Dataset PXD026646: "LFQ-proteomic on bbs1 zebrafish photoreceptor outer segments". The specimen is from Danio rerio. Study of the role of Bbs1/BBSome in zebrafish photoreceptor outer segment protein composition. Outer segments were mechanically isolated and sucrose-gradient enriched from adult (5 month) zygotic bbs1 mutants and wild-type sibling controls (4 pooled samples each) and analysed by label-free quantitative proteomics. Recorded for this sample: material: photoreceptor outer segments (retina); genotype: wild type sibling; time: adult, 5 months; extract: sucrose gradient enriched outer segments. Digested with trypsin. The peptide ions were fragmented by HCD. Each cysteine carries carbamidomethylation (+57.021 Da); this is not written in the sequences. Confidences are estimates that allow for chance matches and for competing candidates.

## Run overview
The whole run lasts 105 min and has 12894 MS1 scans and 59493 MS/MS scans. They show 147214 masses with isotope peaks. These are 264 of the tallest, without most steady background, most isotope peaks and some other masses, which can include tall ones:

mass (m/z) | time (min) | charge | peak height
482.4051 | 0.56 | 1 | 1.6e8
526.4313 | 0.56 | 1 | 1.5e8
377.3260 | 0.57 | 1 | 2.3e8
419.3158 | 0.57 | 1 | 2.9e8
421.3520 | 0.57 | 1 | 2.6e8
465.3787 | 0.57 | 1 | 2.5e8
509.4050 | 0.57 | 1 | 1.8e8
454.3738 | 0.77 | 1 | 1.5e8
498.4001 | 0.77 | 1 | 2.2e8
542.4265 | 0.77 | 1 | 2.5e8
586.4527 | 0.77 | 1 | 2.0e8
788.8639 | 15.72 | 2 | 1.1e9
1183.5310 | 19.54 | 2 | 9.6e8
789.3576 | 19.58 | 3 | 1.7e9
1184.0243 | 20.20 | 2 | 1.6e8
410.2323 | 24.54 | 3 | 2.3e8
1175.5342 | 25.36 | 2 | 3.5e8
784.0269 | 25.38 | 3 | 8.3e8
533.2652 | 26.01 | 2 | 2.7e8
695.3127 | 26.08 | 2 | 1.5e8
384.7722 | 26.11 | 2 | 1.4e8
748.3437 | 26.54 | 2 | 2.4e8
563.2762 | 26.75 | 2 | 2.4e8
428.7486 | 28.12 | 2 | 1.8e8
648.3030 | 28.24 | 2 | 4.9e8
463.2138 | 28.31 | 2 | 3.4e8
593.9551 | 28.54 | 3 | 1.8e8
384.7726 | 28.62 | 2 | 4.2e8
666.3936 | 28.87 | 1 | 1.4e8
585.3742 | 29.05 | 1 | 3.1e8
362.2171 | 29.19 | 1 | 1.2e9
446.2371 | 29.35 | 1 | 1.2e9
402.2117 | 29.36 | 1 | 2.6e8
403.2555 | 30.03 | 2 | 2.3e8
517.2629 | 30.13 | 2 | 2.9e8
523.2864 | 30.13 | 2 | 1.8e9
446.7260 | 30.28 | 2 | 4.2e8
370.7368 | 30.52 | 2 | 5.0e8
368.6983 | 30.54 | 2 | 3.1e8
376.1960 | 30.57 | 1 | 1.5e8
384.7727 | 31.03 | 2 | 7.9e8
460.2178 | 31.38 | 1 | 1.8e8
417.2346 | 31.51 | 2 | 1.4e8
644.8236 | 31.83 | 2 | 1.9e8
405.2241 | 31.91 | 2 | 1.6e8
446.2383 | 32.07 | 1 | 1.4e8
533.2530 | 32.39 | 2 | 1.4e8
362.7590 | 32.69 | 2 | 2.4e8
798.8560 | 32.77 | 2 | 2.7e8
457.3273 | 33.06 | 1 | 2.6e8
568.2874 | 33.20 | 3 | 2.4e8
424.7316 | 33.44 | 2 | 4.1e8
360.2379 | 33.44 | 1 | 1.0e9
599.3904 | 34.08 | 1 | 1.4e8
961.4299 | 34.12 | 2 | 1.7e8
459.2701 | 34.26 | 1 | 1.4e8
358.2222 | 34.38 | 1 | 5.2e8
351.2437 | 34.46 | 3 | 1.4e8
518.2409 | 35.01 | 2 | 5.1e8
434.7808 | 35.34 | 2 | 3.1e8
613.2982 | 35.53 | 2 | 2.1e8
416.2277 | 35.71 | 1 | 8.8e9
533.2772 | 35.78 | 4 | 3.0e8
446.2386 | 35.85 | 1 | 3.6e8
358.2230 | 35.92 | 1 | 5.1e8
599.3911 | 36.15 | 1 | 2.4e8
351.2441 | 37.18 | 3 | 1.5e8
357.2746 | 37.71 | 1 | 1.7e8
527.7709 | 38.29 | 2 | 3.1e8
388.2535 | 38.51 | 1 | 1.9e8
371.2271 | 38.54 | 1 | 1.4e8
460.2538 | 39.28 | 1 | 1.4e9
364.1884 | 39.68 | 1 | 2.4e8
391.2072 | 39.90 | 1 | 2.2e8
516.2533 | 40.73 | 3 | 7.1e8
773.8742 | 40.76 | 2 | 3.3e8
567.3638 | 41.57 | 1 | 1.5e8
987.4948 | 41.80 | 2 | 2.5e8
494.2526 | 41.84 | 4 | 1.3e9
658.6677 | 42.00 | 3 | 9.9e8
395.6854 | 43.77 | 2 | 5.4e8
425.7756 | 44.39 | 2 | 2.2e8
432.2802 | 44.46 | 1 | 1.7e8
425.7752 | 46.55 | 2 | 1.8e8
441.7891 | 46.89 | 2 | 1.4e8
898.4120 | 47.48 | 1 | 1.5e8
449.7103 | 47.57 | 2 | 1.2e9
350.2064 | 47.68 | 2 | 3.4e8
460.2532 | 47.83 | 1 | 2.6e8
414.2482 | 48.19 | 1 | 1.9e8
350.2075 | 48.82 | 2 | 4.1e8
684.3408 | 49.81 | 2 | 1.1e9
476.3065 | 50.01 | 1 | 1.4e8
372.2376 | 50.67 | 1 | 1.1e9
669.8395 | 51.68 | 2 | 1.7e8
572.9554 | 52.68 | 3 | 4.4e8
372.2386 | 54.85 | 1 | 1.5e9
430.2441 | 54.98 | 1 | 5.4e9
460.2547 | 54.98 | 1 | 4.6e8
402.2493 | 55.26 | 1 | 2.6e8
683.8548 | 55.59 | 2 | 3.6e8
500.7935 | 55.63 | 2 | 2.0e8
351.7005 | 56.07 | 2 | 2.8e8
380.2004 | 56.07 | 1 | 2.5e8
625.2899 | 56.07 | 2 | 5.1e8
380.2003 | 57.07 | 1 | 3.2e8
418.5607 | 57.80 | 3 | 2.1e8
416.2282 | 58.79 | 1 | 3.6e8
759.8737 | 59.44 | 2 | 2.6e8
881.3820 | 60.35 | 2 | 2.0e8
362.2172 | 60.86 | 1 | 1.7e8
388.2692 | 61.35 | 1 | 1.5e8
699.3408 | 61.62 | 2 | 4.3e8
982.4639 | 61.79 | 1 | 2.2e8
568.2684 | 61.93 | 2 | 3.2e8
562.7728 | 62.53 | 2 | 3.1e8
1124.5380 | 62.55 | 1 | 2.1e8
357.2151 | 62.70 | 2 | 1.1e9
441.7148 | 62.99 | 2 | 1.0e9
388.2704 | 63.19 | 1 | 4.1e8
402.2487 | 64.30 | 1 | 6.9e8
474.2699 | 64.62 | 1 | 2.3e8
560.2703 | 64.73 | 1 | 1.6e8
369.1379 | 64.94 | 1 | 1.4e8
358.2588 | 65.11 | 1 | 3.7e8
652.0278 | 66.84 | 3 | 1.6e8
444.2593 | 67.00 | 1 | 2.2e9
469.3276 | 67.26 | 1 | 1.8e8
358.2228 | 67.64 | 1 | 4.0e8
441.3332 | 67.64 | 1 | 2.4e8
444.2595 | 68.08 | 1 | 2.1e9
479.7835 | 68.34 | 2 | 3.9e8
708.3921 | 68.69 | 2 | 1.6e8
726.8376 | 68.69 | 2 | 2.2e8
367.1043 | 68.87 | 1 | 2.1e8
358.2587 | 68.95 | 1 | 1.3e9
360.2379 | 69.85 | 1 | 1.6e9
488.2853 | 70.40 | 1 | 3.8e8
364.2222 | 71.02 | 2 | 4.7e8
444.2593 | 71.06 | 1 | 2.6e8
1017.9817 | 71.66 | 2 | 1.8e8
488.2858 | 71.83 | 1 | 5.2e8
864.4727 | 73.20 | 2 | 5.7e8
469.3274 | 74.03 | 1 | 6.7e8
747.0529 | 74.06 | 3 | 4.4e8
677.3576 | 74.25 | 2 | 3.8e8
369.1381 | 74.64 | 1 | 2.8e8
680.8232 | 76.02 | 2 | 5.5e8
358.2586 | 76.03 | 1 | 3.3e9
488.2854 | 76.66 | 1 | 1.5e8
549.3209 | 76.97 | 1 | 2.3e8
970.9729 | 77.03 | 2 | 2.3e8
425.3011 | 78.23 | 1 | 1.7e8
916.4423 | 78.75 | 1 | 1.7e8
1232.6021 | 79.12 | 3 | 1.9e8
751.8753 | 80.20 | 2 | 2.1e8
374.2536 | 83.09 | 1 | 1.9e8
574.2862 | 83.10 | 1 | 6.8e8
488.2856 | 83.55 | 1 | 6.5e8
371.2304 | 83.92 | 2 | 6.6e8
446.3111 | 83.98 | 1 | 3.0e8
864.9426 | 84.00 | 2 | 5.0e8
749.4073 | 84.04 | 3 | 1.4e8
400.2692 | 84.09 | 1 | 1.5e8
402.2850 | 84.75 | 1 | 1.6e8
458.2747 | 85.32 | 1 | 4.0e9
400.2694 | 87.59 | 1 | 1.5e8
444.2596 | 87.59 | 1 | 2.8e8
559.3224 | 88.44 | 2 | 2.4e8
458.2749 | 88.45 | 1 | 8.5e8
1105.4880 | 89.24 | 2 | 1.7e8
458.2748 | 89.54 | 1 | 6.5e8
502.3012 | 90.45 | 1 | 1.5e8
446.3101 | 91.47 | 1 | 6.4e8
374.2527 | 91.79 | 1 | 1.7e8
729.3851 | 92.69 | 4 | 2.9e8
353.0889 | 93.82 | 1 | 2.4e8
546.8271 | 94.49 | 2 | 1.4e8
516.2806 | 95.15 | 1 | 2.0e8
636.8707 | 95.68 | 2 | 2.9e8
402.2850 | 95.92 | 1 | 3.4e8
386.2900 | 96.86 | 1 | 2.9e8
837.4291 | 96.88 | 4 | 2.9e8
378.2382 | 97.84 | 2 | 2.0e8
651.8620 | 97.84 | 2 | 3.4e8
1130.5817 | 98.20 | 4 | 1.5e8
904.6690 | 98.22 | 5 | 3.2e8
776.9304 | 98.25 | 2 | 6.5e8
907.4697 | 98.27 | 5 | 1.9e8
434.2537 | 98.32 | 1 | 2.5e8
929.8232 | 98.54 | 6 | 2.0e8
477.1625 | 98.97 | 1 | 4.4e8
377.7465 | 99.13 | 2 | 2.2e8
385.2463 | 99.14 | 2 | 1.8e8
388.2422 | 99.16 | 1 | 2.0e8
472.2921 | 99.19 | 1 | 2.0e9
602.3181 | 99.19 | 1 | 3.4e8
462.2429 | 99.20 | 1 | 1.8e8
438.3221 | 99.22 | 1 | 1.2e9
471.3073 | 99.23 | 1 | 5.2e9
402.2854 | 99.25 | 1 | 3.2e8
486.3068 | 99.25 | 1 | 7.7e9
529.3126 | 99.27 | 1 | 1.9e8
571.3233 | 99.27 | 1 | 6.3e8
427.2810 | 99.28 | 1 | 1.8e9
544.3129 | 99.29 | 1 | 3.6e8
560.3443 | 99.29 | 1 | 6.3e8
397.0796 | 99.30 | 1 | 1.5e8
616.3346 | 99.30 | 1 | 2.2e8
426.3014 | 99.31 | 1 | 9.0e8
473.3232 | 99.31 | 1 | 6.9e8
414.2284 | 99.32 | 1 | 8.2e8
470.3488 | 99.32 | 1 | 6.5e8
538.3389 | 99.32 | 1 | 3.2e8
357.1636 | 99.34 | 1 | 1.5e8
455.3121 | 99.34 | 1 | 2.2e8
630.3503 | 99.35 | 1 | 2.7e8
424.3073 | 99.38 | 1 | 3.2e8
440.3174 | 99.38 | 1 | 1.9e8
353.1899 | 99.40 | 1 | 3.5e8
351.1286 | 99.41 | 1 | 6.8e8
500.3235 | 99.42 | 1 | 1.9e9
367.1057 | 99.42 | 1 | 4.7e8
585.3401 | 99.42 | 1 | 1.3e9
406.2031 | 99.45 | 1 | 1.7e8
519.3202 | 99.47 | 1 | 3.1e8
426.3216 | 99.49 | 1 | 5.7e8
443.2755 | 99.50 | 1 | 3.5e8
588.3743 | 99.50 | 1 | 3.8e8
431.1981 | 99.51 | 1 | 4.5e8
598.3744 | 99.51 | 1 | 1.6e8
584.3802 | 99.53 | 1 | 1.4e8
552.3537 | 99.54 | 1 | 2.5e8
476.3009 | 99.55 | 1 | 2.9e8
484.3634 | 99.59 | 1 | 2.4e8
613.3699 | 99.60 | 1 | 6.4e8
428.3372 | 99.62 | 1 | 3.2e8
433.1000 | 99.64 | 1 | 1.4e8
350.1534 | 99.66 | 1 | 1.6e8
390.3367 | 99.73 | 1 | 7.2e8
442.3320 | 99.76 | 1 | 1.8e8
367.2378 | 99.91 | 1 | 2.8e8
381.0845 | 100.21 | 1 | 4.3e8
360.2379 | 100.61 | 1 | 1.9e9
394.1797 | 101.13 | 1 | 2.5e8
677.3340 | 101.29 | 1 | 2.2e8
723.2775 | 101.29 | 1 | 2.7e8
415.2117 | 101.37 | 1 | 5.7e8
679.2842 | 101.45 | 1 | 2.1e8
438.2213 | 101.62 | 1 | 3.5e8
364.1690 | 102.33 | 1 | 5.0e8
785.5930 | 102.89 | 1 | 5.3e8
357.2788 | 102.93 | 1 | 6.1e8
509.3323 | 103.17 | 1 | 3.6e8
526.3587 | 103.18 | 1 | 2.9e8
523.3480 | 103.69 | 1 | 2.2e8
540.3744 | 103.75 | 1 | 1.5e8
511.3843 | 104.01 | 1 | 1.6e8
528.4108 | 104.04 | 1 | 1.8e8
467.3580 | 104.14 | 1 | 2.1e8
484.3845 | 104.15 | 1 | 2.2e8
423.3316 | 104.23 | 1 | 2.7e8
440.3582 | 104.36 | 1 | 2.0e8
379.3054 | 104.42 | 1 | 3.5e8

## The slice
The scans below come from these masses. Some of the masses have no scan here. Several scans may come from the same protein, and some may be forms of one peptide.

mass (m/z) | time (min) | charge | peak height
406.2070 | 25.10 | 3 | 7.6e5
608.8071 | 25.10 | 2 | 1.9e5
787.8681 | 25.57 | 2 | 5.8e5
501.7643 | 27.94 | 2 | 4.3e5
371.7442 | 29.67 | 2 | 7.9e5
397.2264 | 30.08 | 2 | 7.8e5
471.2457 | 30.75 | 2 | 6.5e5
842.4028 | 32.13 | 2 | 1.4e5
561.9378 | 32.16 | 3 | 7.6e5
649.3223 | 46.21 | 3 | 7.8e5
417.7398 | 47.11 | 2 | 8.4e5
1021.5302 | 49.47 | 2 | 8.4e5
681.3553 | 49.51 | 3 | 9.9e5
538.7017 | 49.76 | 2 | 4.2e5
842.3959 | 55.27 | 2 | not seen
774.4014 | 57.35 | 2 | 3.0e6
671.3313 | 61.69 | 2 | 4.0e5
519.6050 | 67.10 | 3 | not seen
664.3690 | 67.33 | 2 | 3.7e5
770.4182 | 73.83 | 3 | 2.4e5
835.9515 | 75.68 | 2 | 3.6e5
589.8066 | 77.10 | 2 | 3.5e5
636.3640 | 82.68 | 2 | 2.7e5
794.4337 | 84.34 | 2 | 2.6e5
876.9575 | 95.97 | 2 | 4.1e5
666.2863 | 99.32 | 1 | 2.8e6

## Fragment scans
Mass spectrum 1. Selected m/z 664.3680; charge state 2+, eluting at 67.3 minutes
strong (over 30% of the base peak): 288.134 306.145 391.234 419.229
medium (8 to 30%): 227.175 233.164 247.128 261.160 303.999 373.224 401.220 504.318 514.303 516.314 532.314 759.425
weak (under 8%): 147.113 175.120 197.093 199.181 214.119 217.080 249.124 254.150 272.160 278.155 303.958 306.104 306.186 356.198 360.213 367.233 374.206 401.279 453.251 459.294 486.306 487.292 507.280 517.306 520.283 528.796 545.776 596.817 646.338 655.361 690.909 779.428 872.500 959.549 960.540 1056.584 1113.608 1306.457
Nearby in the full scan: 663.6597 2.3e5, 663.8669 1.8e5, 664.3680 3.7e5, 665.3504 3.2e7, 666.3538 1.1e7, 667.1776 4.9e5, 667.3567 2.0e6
Peak labels: -
Assignment: no peptide assigned

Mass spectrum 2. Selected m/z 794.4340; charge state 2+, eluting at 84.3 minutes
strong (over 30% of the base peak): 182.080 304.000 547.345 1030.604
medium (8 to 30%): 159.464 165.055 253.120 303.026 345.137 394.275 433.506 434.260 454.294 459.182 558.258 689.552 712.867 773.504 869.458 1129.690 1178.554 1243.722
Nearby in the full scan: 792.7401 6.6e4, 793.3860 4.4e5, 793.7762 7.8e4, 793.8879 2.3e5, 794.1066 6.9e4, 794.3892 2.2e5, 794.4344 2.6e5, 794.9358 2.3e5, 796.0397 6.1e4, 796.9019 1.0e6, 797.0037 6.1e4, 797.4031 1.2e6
Peak labels: {"y4": 434.260, "y5 +I": 547.345, "y7 +LI": 773.504, "y9 +EQ": 1030.604, "y10 +V": 1129.690, "y11 +N": 1243.722, "b3 +TDQ": 345.137, "b4 +N": 459.182, "b5 +V": 558.258}
Assignment: TDQNVEQLIITSVK
Confidence in the match: 0.90
From: Inositol-1-monophosphatase (impa1, Q6DGB2)

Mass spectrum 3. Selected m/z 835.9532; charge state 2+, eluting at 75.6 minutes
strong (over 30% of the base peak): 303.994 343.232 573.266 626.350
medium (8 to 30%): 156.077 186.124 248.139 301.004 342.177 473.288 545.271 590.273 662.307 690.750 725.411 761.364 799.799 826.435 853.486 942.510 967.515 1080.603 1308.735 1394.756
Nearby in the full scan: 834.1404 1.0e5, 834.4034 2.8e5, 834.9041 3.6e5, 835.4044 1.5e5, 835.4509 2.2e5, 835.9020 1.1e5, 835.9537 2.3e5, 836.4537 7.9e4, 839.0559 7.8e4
Peak labels: {"y3 +PVK": 343.232, "y6 +PGE": 626.350, "y7 +V": 725.411, "y9 +GA": 853.486, "y10 +N": 967.515, "y11 +L": 1080.603, "y14 +SNI": 1394.756, "b5-NH3": 573.266, "a2": 248.139, "parent-H2O 2+": 826.435, "int NGAV": 342.177}
Assignment: QFSNILNGAVPGEPVK as its M+1 isotope
Confidence in the match: 0.90
From: Transporter (slc6a9, Q4FIV7)

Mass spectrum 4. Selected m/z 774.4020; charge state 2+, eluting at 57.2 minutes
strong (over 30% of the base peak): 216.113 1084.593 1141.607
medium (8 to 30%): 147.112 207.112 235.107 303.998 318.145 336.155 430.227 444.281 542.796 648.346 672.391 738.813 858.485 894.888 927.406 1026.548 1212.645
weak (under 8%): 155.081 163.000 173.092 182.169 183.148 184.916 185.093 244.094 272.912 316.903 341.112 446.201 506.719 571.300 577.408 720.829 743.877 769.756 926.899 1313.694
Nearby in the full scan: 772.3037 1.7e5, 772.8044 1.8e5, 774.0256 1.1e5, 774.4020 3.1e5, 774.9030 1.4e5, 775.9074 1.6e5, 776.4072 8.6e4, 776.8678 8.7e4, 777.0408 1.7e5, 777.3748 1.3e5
Peak labels: {"y1 +K": 147.112, "y4 +SPL": 444.281, "y6 +EV": 672.391, "y8 +SV": 858.485, "y10 +PE": 1084.593, "y10 2+": 542.796, "y11 +G": 1141.607, "y12 +A": 1212.645, "y13 +T": 1313.694, "b2 +YA": 235.107, "b3 +T": 336.155, "y13-H2O 2+": 648.346, "b3-H2O": 318.145, "b5-H2O": 446.201, "a2": 207.112, "int GP": 155.081, "int AT": 173.092, "int SP": 185.093}
Assignment: YATAGPESVEVSPLK
Confidence in the match: 0.99
From: Transporter (slc6a9, Q4FIV7)

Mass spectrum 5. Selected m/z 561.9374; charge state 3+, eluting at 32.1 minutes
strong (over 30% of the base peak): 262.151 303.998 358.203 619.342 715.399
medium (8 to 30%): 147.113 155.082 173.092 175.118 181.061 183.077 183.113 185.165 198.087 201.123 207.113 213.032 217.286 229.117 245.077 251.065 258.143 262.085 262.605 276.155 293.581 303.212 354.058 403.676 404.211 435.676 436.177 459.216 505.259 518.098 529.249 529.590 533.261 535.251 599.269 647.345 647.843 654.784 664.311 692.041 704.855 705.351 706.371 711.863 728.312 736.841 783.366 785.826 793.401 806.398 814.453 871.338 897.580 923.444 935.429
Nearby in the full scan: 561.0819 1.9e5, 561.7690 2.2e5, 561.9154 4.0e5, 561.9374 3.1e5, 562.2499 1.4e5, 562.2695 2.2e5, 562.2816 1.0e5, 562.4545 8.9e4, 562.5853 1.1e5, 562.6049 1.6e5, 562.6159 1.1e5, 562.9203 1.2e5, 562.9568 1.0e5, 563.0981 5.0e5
Peak labels: {"y1 +K": 147.113, "y2 +E": 276.155, "y3 +Q": 404.211, "y4 +T": 505.259, "y6 +PL": 715.399, "y6 2+": 358.203, "y11 2+": 647.345, "y12 2+ +E": 711.863, "b2 +NM(ox)": 262.085, "b7 2+": 435.676, "y2-H2O": 258.143, "b2-CH4SO": 198.087, "y11 2+ 13C": 647.843}
Assignment: NM(ox)ENVEHVPLTQEK
Confidence in the match: 0.99
From: Proteasome subunit beta type-1 (psmb1, Q6DRF3)

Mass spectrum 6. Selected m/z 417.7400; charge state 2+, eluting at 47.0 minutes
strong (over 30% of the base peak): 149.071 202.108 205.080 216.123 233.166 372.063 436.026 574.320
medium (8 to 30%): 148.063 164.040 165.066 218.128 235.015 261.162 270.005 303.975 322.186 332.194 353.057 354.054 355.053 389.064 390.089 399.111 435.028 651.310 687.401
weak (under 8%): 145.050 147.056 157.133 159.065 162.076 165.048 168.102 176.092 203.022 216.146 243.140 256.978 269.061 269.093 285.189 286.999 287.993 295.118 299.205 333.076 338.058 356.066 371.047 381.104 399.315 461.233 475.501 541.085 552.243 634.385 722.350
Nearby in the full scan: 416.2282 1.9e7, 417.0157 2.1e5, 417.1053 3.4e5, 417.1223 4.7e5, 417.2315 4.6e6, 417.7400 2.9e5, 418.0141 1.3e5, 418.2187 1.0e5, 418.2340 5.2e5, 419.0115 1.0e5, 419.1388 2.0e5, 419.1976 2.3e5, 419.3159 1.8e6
Peak labels: {"y3 +NAK": 332.194, "y4 +E": 461.233, "y5 +L": 574.320, "y6 +L": 687.401, "b2 +FL": 261.162, "a2": 233.166}
Assignment: FLLENAK
Confidence in the match: 0.65

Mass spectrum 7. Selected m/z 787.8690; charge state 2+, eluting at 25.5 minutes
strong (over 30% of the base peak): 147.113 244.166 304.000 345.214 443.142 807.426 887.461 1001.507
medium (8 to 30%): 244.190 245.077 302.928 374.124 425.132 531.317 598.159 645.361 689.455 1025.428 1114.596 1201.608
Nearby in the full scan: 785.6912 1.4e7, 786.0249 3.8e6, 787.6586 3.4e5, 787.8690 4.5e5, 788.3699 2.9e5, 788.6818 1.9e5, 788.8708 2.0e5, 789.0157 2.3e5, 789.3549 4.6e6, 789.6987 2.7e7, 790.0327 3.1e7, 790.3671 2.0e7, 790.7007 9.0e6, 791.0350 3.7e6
Peak labels: {"y1 +K": 147.113, "y2 +P": 244.166, "y3 +T": 345.214, "y5 +SV": 531.317, "y6 +N": 645.361, "y8 +NQ": 887.461, "y9 +N": 1001.507, "y10 +L": 1114.596, "y11 +S": 1201.608, "b2 +ED": 245.077, "b3 +E": 374.124, "b4-H2O": 443.142}
Assignment: EDESLNNQNSVTPK
Confidence in the match: 0.99
From: Chondroitin sulfate proteoglycan 5b isoform X1 (cspg5b, A0AC58HYG8)

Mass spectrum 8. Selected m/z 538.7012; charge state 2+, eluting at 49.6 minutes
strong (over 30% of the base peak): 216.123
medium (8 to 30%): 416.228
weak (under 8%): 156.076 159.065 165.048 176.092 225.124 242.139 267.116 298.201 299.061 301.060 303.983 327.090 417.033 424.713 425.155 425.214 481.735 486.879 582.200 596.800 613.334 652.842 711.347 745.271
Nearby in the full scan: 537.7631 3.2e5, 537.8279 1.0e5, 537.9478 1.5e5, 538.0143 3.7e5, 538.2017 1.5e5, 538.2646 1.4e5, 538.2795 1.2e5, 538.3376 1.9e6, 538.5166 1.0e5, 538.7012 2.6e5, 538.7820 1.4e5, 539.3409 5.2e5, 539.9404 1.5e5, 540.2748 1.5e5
Peak labels: -
Assignment: no confident match

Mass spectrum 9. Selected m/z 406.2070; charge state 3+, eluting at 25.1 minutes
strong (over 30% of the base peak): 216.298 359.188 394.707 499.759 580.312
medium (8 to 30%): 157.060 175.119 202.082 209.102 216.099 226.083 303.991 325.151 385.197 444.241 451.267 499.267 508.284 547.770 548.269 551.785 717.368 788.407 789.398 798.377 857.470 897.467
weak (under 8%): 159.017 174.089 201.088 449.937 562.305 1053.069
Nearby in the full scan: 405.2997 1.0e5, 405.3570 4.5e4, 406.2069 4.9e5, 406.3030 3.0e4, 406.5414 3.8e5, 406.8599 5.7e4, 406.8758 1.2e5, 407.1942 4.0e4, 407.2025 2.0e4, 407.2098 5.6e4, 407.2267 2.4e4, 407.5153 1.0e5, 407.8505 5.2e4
Peak labels: {"y1 +R": 175.119, "y3 +YI": 451.267, "y4 +E": 580.312, "y5 +H": 717.368, "y5 2+": 359.188, "y6 +A": 788.407, "y6 2+": 394.707, "y7 2+ +V": 444.241, "y9 2+ +SQ": 551.785, "b2 +NS": 202.082, "y8-H2O 2+": 499.267, "y8-NH3 2+": 499.759, "a2": 174.089, "int AH": 209.102, "int SQ": 216.099}
Assignment: NSQVAHEYIR
Confidence in the match: 0.99
From: U5 small nuclear ribonucleoprotein TSSC4 (tssc4, Q0P4A6)

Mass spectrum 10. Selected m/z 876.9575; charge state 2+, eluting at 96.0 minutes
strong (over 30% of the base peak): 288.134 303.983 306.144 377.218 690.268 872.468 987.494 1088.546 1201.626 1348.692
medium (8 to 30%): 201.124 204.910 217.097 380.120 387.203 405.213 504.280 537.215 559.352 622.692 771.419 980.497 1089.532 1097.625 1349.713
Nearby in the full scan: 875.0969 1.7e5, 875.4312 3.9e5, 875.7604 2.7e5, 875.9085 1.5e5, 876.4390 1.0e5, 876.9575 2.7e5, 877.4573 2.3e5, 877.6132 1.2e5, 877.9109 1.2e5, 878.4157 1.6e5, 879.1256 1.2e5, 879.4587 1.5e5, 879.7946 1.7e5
Peak labels: {"y5": 559.352, "y7 +PD": 771.419, "y8 +T": 872.468, "y9 +D": 987.494, "y10 +T": 1088.546, "y11 +L": 1201.626, "y12 +F": 1348.692, "b3 +FSA": 306.144, "b4 +V": 405.213, "b2-H2O": 217.097, "b3-H2O": 288.134, "b4-H2O": 387.203, "a4": 377.218}
Assignment: FSAVFLTDTPDDIALK
Confidence in the match: 0.99
From: Tryptophan--tRNA ligase, mitochondrial isoform X1 (wars2, A0AC58GDY4)

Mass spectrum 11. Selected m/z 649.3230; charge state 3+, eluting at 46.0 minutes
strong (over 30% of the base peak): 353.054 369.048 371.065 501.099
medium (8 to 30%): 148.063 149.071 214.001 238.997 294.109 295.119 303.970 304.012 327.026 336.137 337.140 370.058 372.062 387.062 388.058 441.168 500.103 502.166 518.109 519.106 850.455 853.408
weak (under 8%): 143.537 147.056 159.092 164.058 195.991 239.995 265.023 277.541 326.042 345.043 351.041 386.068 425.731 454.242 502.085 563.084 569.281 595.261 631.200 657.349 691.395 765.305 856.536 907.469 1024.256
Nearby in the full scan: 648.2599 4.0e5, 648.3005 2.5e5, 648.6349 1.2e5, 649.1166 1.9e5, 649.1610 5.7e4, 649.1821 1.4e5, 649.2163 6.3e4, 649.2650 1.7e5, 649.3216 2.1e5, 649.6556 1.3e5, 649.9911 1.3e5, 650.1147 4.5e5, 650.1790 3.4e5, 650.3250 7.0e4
Peak labels: {"y4": 569.281, "y7 +PAL": 850.455, "y7 2+": 425.731, "y8 +G": 907.469, "y8 2+": 454.242, "b8": 853.408, "Imm-W": 159.092}
Assignment: NSVKPDPDWGPALQEHR
Confidence in the match: 0.90
From: Transporter (slc6a9, Q4FIV7)

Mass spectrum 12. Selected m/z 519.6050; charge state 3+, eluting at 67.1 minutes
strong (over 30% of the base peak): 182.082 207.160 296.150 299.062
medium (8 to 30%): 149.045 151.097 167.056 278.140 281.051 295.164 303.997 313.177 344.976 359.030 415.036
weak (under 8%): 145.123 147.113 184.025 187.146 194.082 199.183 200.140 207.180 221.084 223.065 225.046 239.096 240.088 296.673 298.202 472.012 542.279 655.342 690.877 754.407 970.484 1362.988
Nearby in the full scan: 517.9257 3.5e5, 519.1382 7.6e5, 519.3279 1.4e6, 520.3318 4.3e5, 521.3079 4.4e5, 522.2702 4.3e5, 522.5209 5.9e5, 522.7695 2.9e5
Peak labels: {"y1 +K": 147.113, "y5": 655.342, "y6 +V": 754.407, "y8 +SE": 970.484, "y9 2+ +L": 542.279}
Assignment: GSNITLSEVLEEHK as its M+1 isotope
Confidence in the match: 0.85
From: WD repeat-containing protein 54 isoform X1 (wdr54, A0AC58JIG6)

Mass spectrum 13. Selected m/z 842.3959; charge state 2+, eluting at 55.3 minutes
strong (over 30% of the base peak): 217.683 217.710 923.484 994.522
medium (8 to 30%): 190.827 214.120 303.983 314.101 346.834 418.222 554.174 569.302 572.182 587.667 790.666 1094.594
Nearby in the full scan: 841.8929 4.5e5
Peak labels: {"y5": 569.302, "y9": 923.484, "y10 +A": 994.522, "b5-H2O": 572.182}
Assignment: EEDDTVAPSAVFTSSK as its M+1 isotope
Confidence in the match: 0.60
From: U5 small nuclear ribonucleoprotein TSSC4 (tssc4, Q0P4A6), if the peptide is right

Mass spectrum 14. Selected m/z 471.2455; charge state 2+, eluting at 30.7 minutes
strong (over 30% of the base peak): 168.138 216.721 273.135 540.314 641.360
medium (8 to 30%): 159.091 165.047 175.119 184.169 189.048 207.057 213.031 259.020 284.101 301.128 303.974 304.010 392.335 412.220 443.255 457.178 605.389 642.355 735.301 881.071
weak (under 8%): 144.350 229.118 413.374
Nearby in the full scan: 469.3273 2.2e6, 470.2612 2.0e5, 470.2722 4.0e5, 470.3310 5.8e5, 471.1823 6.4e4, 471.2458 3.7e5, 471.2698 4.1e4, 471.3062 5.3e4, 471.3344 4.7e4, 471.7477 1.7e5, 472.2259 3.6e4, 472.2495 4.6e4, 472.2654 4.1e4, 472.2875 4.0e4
Peak labels: {"y4": 443.255, "y5 +P": 540.314, "y6 +T": 641.360, "b2 +NW": 301.128, "b2-NH3": 284.101, "a2": 273.135, "Imm-W": 159.091}
Assignment: NWTPPQAK
Confidence in the match: 0.90
From: ADP-ribosylation factor GTPase-activating protein 1 isoform X1 (arfgap1, A0AC58GP77)

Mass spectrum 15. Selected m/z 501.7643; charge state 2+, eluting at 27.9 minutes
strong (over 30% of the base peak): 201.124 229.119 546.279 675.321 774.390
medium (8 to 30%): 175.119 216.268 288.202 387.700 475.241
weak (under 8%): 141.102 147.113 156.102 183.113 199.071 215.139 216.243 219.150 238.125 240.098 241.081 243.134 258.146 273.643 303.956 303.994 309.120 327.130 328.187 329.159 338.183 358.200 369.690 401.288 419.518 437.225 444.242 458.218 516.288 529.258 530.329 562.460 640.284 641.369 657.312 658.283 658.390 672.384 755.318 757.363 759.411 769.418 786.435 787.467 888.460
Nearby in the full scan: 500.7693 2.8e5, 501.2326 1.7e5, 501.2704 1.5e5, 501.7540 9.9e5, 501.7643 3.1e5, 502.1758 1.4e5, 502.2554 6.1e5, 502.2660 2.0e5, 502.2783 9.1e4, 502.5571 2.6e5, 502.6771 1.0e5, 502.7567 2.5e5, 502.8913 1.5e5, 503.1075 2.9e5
Peak labels: {"y1 +R": 175.119, "y2 +L": 288.202, "y3 +I": 401.288, "y4 +E": 530.329, "y5 +Q": 658.390, "y5-NH3": 641.369, "y6-NH3": 769.418, "b2-H2O": 199.071, "b3-H2O": 327.130}
Assignment: ESQQEILR
Confidence in the match: 0.90
From: Palmitoyltransferase ZDHHC2 (zdhhc2, Q5BLG4)
Apparently also in the isolation window: DIVEAHYR (2+), giving b2 229.119, b3 328.187, y2 338.183, y3 475.241, y4 546.279, y5 675.321, y6 774.390

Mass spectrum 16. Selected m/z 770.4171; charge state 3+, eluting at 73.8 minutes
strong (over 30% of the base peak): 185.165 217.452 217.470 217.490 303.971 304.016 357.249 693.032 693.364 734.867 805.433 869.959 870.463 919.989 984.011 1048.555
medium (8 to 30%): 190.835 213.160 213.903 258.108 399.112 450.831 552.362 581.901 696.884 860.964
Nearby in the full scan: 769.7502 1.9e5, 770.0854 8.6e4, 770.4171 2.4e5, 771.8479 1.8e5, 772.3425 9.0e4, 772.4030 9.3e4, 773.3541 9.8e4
Peak labels: {"y3 +PIK": 357.249, "y15 2+": 805.433, "y16 2+ +E": 869.959, "y18 2+ +EV": 984.011, "b2 +IV": 213.160, "y16-H2O 2+": 860.964, "a2": 185.165, "y16 2+ 13C": 870.463}
Assignment: IVQEVEAFPAVRDDAPVNPIK as its M+2 isotope
Confidence in the match: 0.90
From: Inositol-1-monophosphatase (impa1, Q6DGB2)

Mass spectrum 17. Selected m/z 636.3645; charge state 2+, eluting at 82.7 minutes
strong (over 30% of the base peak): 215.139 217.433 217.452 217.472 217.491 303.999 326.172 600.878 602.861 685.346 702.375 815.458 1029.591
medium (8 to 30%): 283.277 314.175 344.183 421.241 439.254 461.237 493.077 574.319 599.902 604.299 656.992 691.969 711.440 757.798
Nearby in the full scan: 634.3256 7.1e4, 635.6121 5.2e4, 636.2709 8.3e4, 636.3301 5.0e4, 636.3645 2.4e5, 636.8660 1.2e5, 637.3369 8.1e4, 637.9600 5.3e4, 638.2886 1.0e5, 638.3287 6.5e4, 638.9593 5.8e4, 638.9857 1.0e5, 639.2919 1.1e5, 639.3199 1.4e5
Peak labels: {"y4": 461.237, "y5 +L": 574.319, "y6 +Q": 702.375, "y7 +L": 815.458, "y9 +TL": 1029.591, "b3 +EIT": 344.183, "y6-NH3": 685.346, "b3-H2O": 326.172, "b4-H2O": 439.254, "a2": 215.139}
Assignment: EITLLQLANEK
Confidence in the match: 0.99
From: TBC1 domain family member 24 (tbc1d24, A0A8M1RN56)

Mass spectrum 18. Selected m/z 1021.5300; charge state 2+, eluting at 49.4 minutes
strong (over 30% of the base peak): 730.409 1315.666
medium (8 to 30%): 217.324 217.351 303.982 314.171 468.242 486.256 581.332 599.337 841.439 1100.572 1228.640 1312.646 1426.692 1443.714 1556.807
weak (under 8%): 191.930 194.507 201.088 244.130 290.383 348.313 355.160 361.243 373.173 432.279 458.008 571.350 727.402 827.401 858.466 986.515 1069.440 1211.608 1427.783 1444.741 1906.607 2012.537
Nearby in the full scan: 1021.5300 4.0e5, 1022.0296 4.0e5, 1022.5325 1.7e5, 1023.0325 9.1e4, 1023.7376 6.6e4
Peak labels: {"y3 +TLK": 361.243, "y4 +A": 432.279, "y8": 730.409, "y9 +Q": 858.466, "y10 +Q": 986.515, "y11 +N": 1100.572, "y12 +Q": 1228.640, "y13 +S": 1315.666, "y14 +Q": 1443.714, "y15 +L": 1556.807, "b3 +TAA": 244.130, "b4 +E": 373.173, "b5 +L": 486.256, "b6 +L": 599.337, "b7 +Q": 727.402, "b12": 1312.646, "y9-NH3": 841.439, "y12-NH3": 1211.608, "y14-NH3": 1426.692, "b4-H2O": 355.160, "b5-H2O": 468.242, "b6-H2O": 581.332, "int AE": 201.088, "int AEL": 314.171}
Assignment: TAAELLQSQNQQPGGSATLK
Confidence in the match: 0.99
From: Septin (septin6, A0A8M2BKJ6)

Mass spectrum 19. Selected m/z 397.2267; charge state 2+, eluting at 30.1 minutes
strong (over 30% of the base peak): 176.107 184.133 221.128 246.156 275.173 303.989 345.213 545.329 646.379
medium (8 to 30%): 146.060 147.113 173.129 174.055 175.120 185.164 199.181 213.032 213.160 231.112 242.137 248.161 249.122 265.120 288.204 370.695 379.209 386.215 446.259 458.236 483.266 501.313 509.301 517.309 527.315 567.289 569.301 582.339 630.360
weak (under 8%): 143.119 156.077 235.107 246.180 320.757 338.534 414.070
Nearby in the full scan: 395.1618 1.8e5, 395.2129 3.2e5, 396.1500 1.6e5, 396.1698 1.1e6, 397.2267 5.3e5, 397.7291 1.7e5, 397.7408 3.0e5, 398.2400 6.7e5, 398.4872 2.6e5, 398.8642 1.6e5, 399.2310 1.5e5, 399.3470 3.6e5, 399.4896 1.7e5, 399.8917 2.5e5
Peak labels: {"y1 +K": 147.113, "y2 +T": 248.161, "y3 +P": 345.213, "y4 +T": 446.259, "y5 +V": 545.329, "y6 +T": 646.379, "b2 +FT": 249.122, "y5-H2O": 527.315, "b2-H2O": 231.112, "a2": 221.128}
Assignment: FTVTPTK
Confidence in the match: 0.99
From: Solute carrier family 12 member 6 isoform X1 (slc12a6, A0AC58G2H4)

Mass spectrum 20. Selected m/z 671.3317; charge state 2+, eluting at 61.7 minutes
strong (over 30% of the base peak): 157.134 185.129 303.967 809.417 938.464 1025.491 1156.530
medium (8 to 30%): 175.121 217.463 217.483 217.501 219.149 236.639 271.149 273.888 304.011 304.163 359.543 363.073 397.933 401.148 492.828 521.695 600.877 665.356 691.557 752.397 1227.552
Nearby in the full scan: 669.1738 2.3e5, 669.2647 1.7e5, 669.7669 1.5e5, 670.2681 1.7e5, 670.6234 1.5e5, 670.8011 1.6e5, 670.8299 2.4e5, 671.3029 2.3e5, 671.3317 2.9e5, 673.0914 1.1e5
Peak labels: {"y1 +R": 175.121, "y2 +E": 304.163, "y5 +TFL": 665.356, "y6 +S": 752.397, "y7 +G": 809.417, "y8 +E": 938.464, "y9 +S": 1025.491, "y10 +M": 1156.530, "y11 +A": 1227.552, "b2 +IA": 185.129, "a2": 157.134}
Assignment: IAMSEGSTFLER as its M+1 isotope
Confidence in the match: 0.99
From: Transporter (slc6a9, Q4FIV7)

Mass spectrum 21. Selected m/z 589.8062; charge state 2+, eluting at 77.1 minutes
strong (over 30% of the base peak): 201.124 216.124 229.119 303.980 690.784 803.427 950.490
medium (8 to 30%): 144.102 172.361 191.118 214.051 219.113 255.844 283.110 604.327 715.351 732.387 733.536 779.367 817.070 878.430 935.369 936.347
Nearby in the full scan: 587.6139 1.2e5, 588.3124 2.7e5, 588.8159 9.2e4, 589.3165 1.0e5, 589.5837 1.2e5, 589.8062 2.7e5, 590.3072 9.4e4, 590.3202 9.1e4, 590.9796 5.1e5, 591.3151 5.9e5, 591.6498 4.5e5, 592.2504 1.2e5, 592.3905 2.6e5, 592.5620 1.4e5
Peak labels: {"y6": 604.327, "y7 +Q": 732.387, "y8 +A": 803.427, "y9 +F": 950.490, "b2 +DI": 229.119, "y7-NH3": 715.351, "a2": 201.124, "int FA-CO": 191.118, "int FA": 219.113}
Assignment: DIFAQLDSAAK
Confidence in the match: 0.90
From: U5 small nuclear ribonucleoprotein TSSC4 (tssc4, Q0P4A6)

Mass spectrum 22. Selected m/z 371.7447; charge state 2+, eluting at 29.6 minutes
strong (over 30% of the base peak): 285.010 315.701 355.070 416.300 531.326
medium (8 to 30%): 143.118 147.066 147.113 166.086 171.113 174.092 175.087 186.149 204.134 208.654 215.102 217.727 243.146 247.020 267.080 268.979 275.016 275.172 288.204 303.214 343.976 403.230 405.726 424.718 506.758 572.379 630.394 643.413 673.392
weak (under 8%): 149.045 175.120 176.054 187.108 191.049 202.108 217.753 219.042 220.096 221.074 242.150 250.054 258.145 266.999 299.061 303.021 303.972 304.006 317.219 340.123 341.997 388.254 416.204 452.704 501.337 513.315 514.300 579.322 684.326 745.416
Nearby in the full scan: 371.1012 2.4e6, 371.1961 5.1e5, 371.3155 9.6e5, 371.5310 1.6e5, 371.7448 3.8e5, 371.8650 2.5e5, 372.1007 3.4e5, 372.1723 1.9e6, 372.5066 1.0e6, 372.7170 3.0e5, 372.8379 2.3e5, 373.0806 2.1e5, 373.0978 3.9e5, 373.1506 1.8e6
Peak labels: {"y1 +K": 147.113, "y2 +Q": 275.172, "y3 +I": 388.254, "y4 +L": 501.337, "y5 +A": 572.379, "b2 +IG": 171.113, "b3 +A": 242.150, "y2-NH3": 258.145, "a2": 143.118}
Assignment: IGALIQK
Confidence in the match: 0.45
Alternative assignments: LGALLQK, probability 0.45
The sequence fits with Ile and with Leu.
From: Neurobeachin-like protein 2 (nbeal1, A0A0R4IDF6)

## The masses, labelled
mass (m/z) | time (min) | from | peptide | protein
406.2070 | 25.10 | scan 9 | NSQVAHEYIR | tssc4
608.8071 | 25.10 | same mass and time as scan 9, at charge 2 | NSQVAHEYIR | tssc4
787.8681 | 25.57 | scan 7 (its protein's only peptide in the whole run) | EDESLNNQNSVTPK | cspg5b (rests on one peptide)
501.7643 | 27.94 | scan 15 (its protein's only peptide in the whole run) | ESQQEILR | zdhhc2 (rests on one peptide)
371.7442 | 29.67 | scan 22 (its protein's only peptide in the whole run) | IGALIQK (I or L uncertain) | nbeal1 (rests on one peptide)
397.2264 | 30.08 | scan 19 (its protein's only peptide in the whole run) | FTVTPTK | slc12a6 (rests on one peptide)
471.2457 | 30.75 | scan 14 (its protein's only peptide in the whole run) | NWTPPQAK | arfgap1 (rests on one peptide)
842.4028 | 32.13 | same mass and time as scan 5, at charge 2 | NM(ox)ENVEHVPLTQEK | psmb1
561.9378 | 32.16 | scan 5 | NM(ox)ENVEHVPLTQEK | psmb1
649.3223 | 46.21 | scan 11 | NSVKPDPDWGPALQEHR | slc6a9
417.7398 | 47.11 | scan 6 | FLLENAK (uncertain) | -
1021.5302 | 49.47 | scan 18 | TAAELLQSQNQQPGGSATLK | septin6
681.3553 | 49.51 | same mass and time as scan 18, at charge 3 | TAAELLQSQNQQPGGSATLK | septin6
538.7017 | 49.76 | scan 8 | unknown | -
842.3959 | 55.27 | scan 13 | EEDDTVAPSAVFTSSK as its M+1 isotope (uncertain) | tssc4, if the peptide is right
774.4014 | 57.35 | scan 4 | YATAGPESVEVSPLK | slc6a9
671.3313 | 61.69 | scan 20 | IAMSEGSTFLER as its M+1 isotope | slc6a9
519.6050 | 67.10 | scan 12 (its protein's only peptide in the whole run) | GSNITLSEVLEEHK as its M+1 isotope | wdr54 (rests on one peptide)
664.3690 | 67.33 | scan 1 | unknown | -
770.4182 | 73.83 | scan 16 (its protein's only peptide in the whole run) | IVQEVEAFPAVRDDAPVNPIK as its M+2 isotope | impa1 (rests on one peptide)
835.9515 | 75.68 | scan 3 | QFSNILNGAVPGEPVK as its M+1 isotope | slc6a9
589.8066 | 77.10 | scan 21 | DIFAQLDSAAK | tssc4
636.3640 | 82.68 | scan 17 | EITLLQLANEK | tbc1d24
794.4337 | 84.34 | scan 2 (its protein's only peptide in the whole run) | TDQNVEQLIITSVK | impa1 (rests on one peptide)
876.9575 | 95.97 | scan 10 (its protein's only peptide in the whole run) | FSAVFLTDTPDDIALK | wars2 (rests on one peptide)
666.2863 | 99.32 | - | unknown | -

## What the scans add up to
- Scans 2 and 16: 2 peptides of Inositol-1-monophosphatase (impa1, Q6DGB2). These scans cover residues 46-59 and 262-282 of its 282 residues.
- Scans 3, 4, 11 and 20: 4 peptides of Transporter (slc6a9, Q4FIV7). These scans cover residues 5-20, 559-570, 573-589 and 593-607 of its 649 residues.
- Scans 9 and 21: 2 peptides of U5 small nuclear ribonucleoprotein TSSC4 (tssc4, Q0P4A6). These scans cover residues 87-97 and 171-180 of its 306 residues. Scan 13 may belong here too.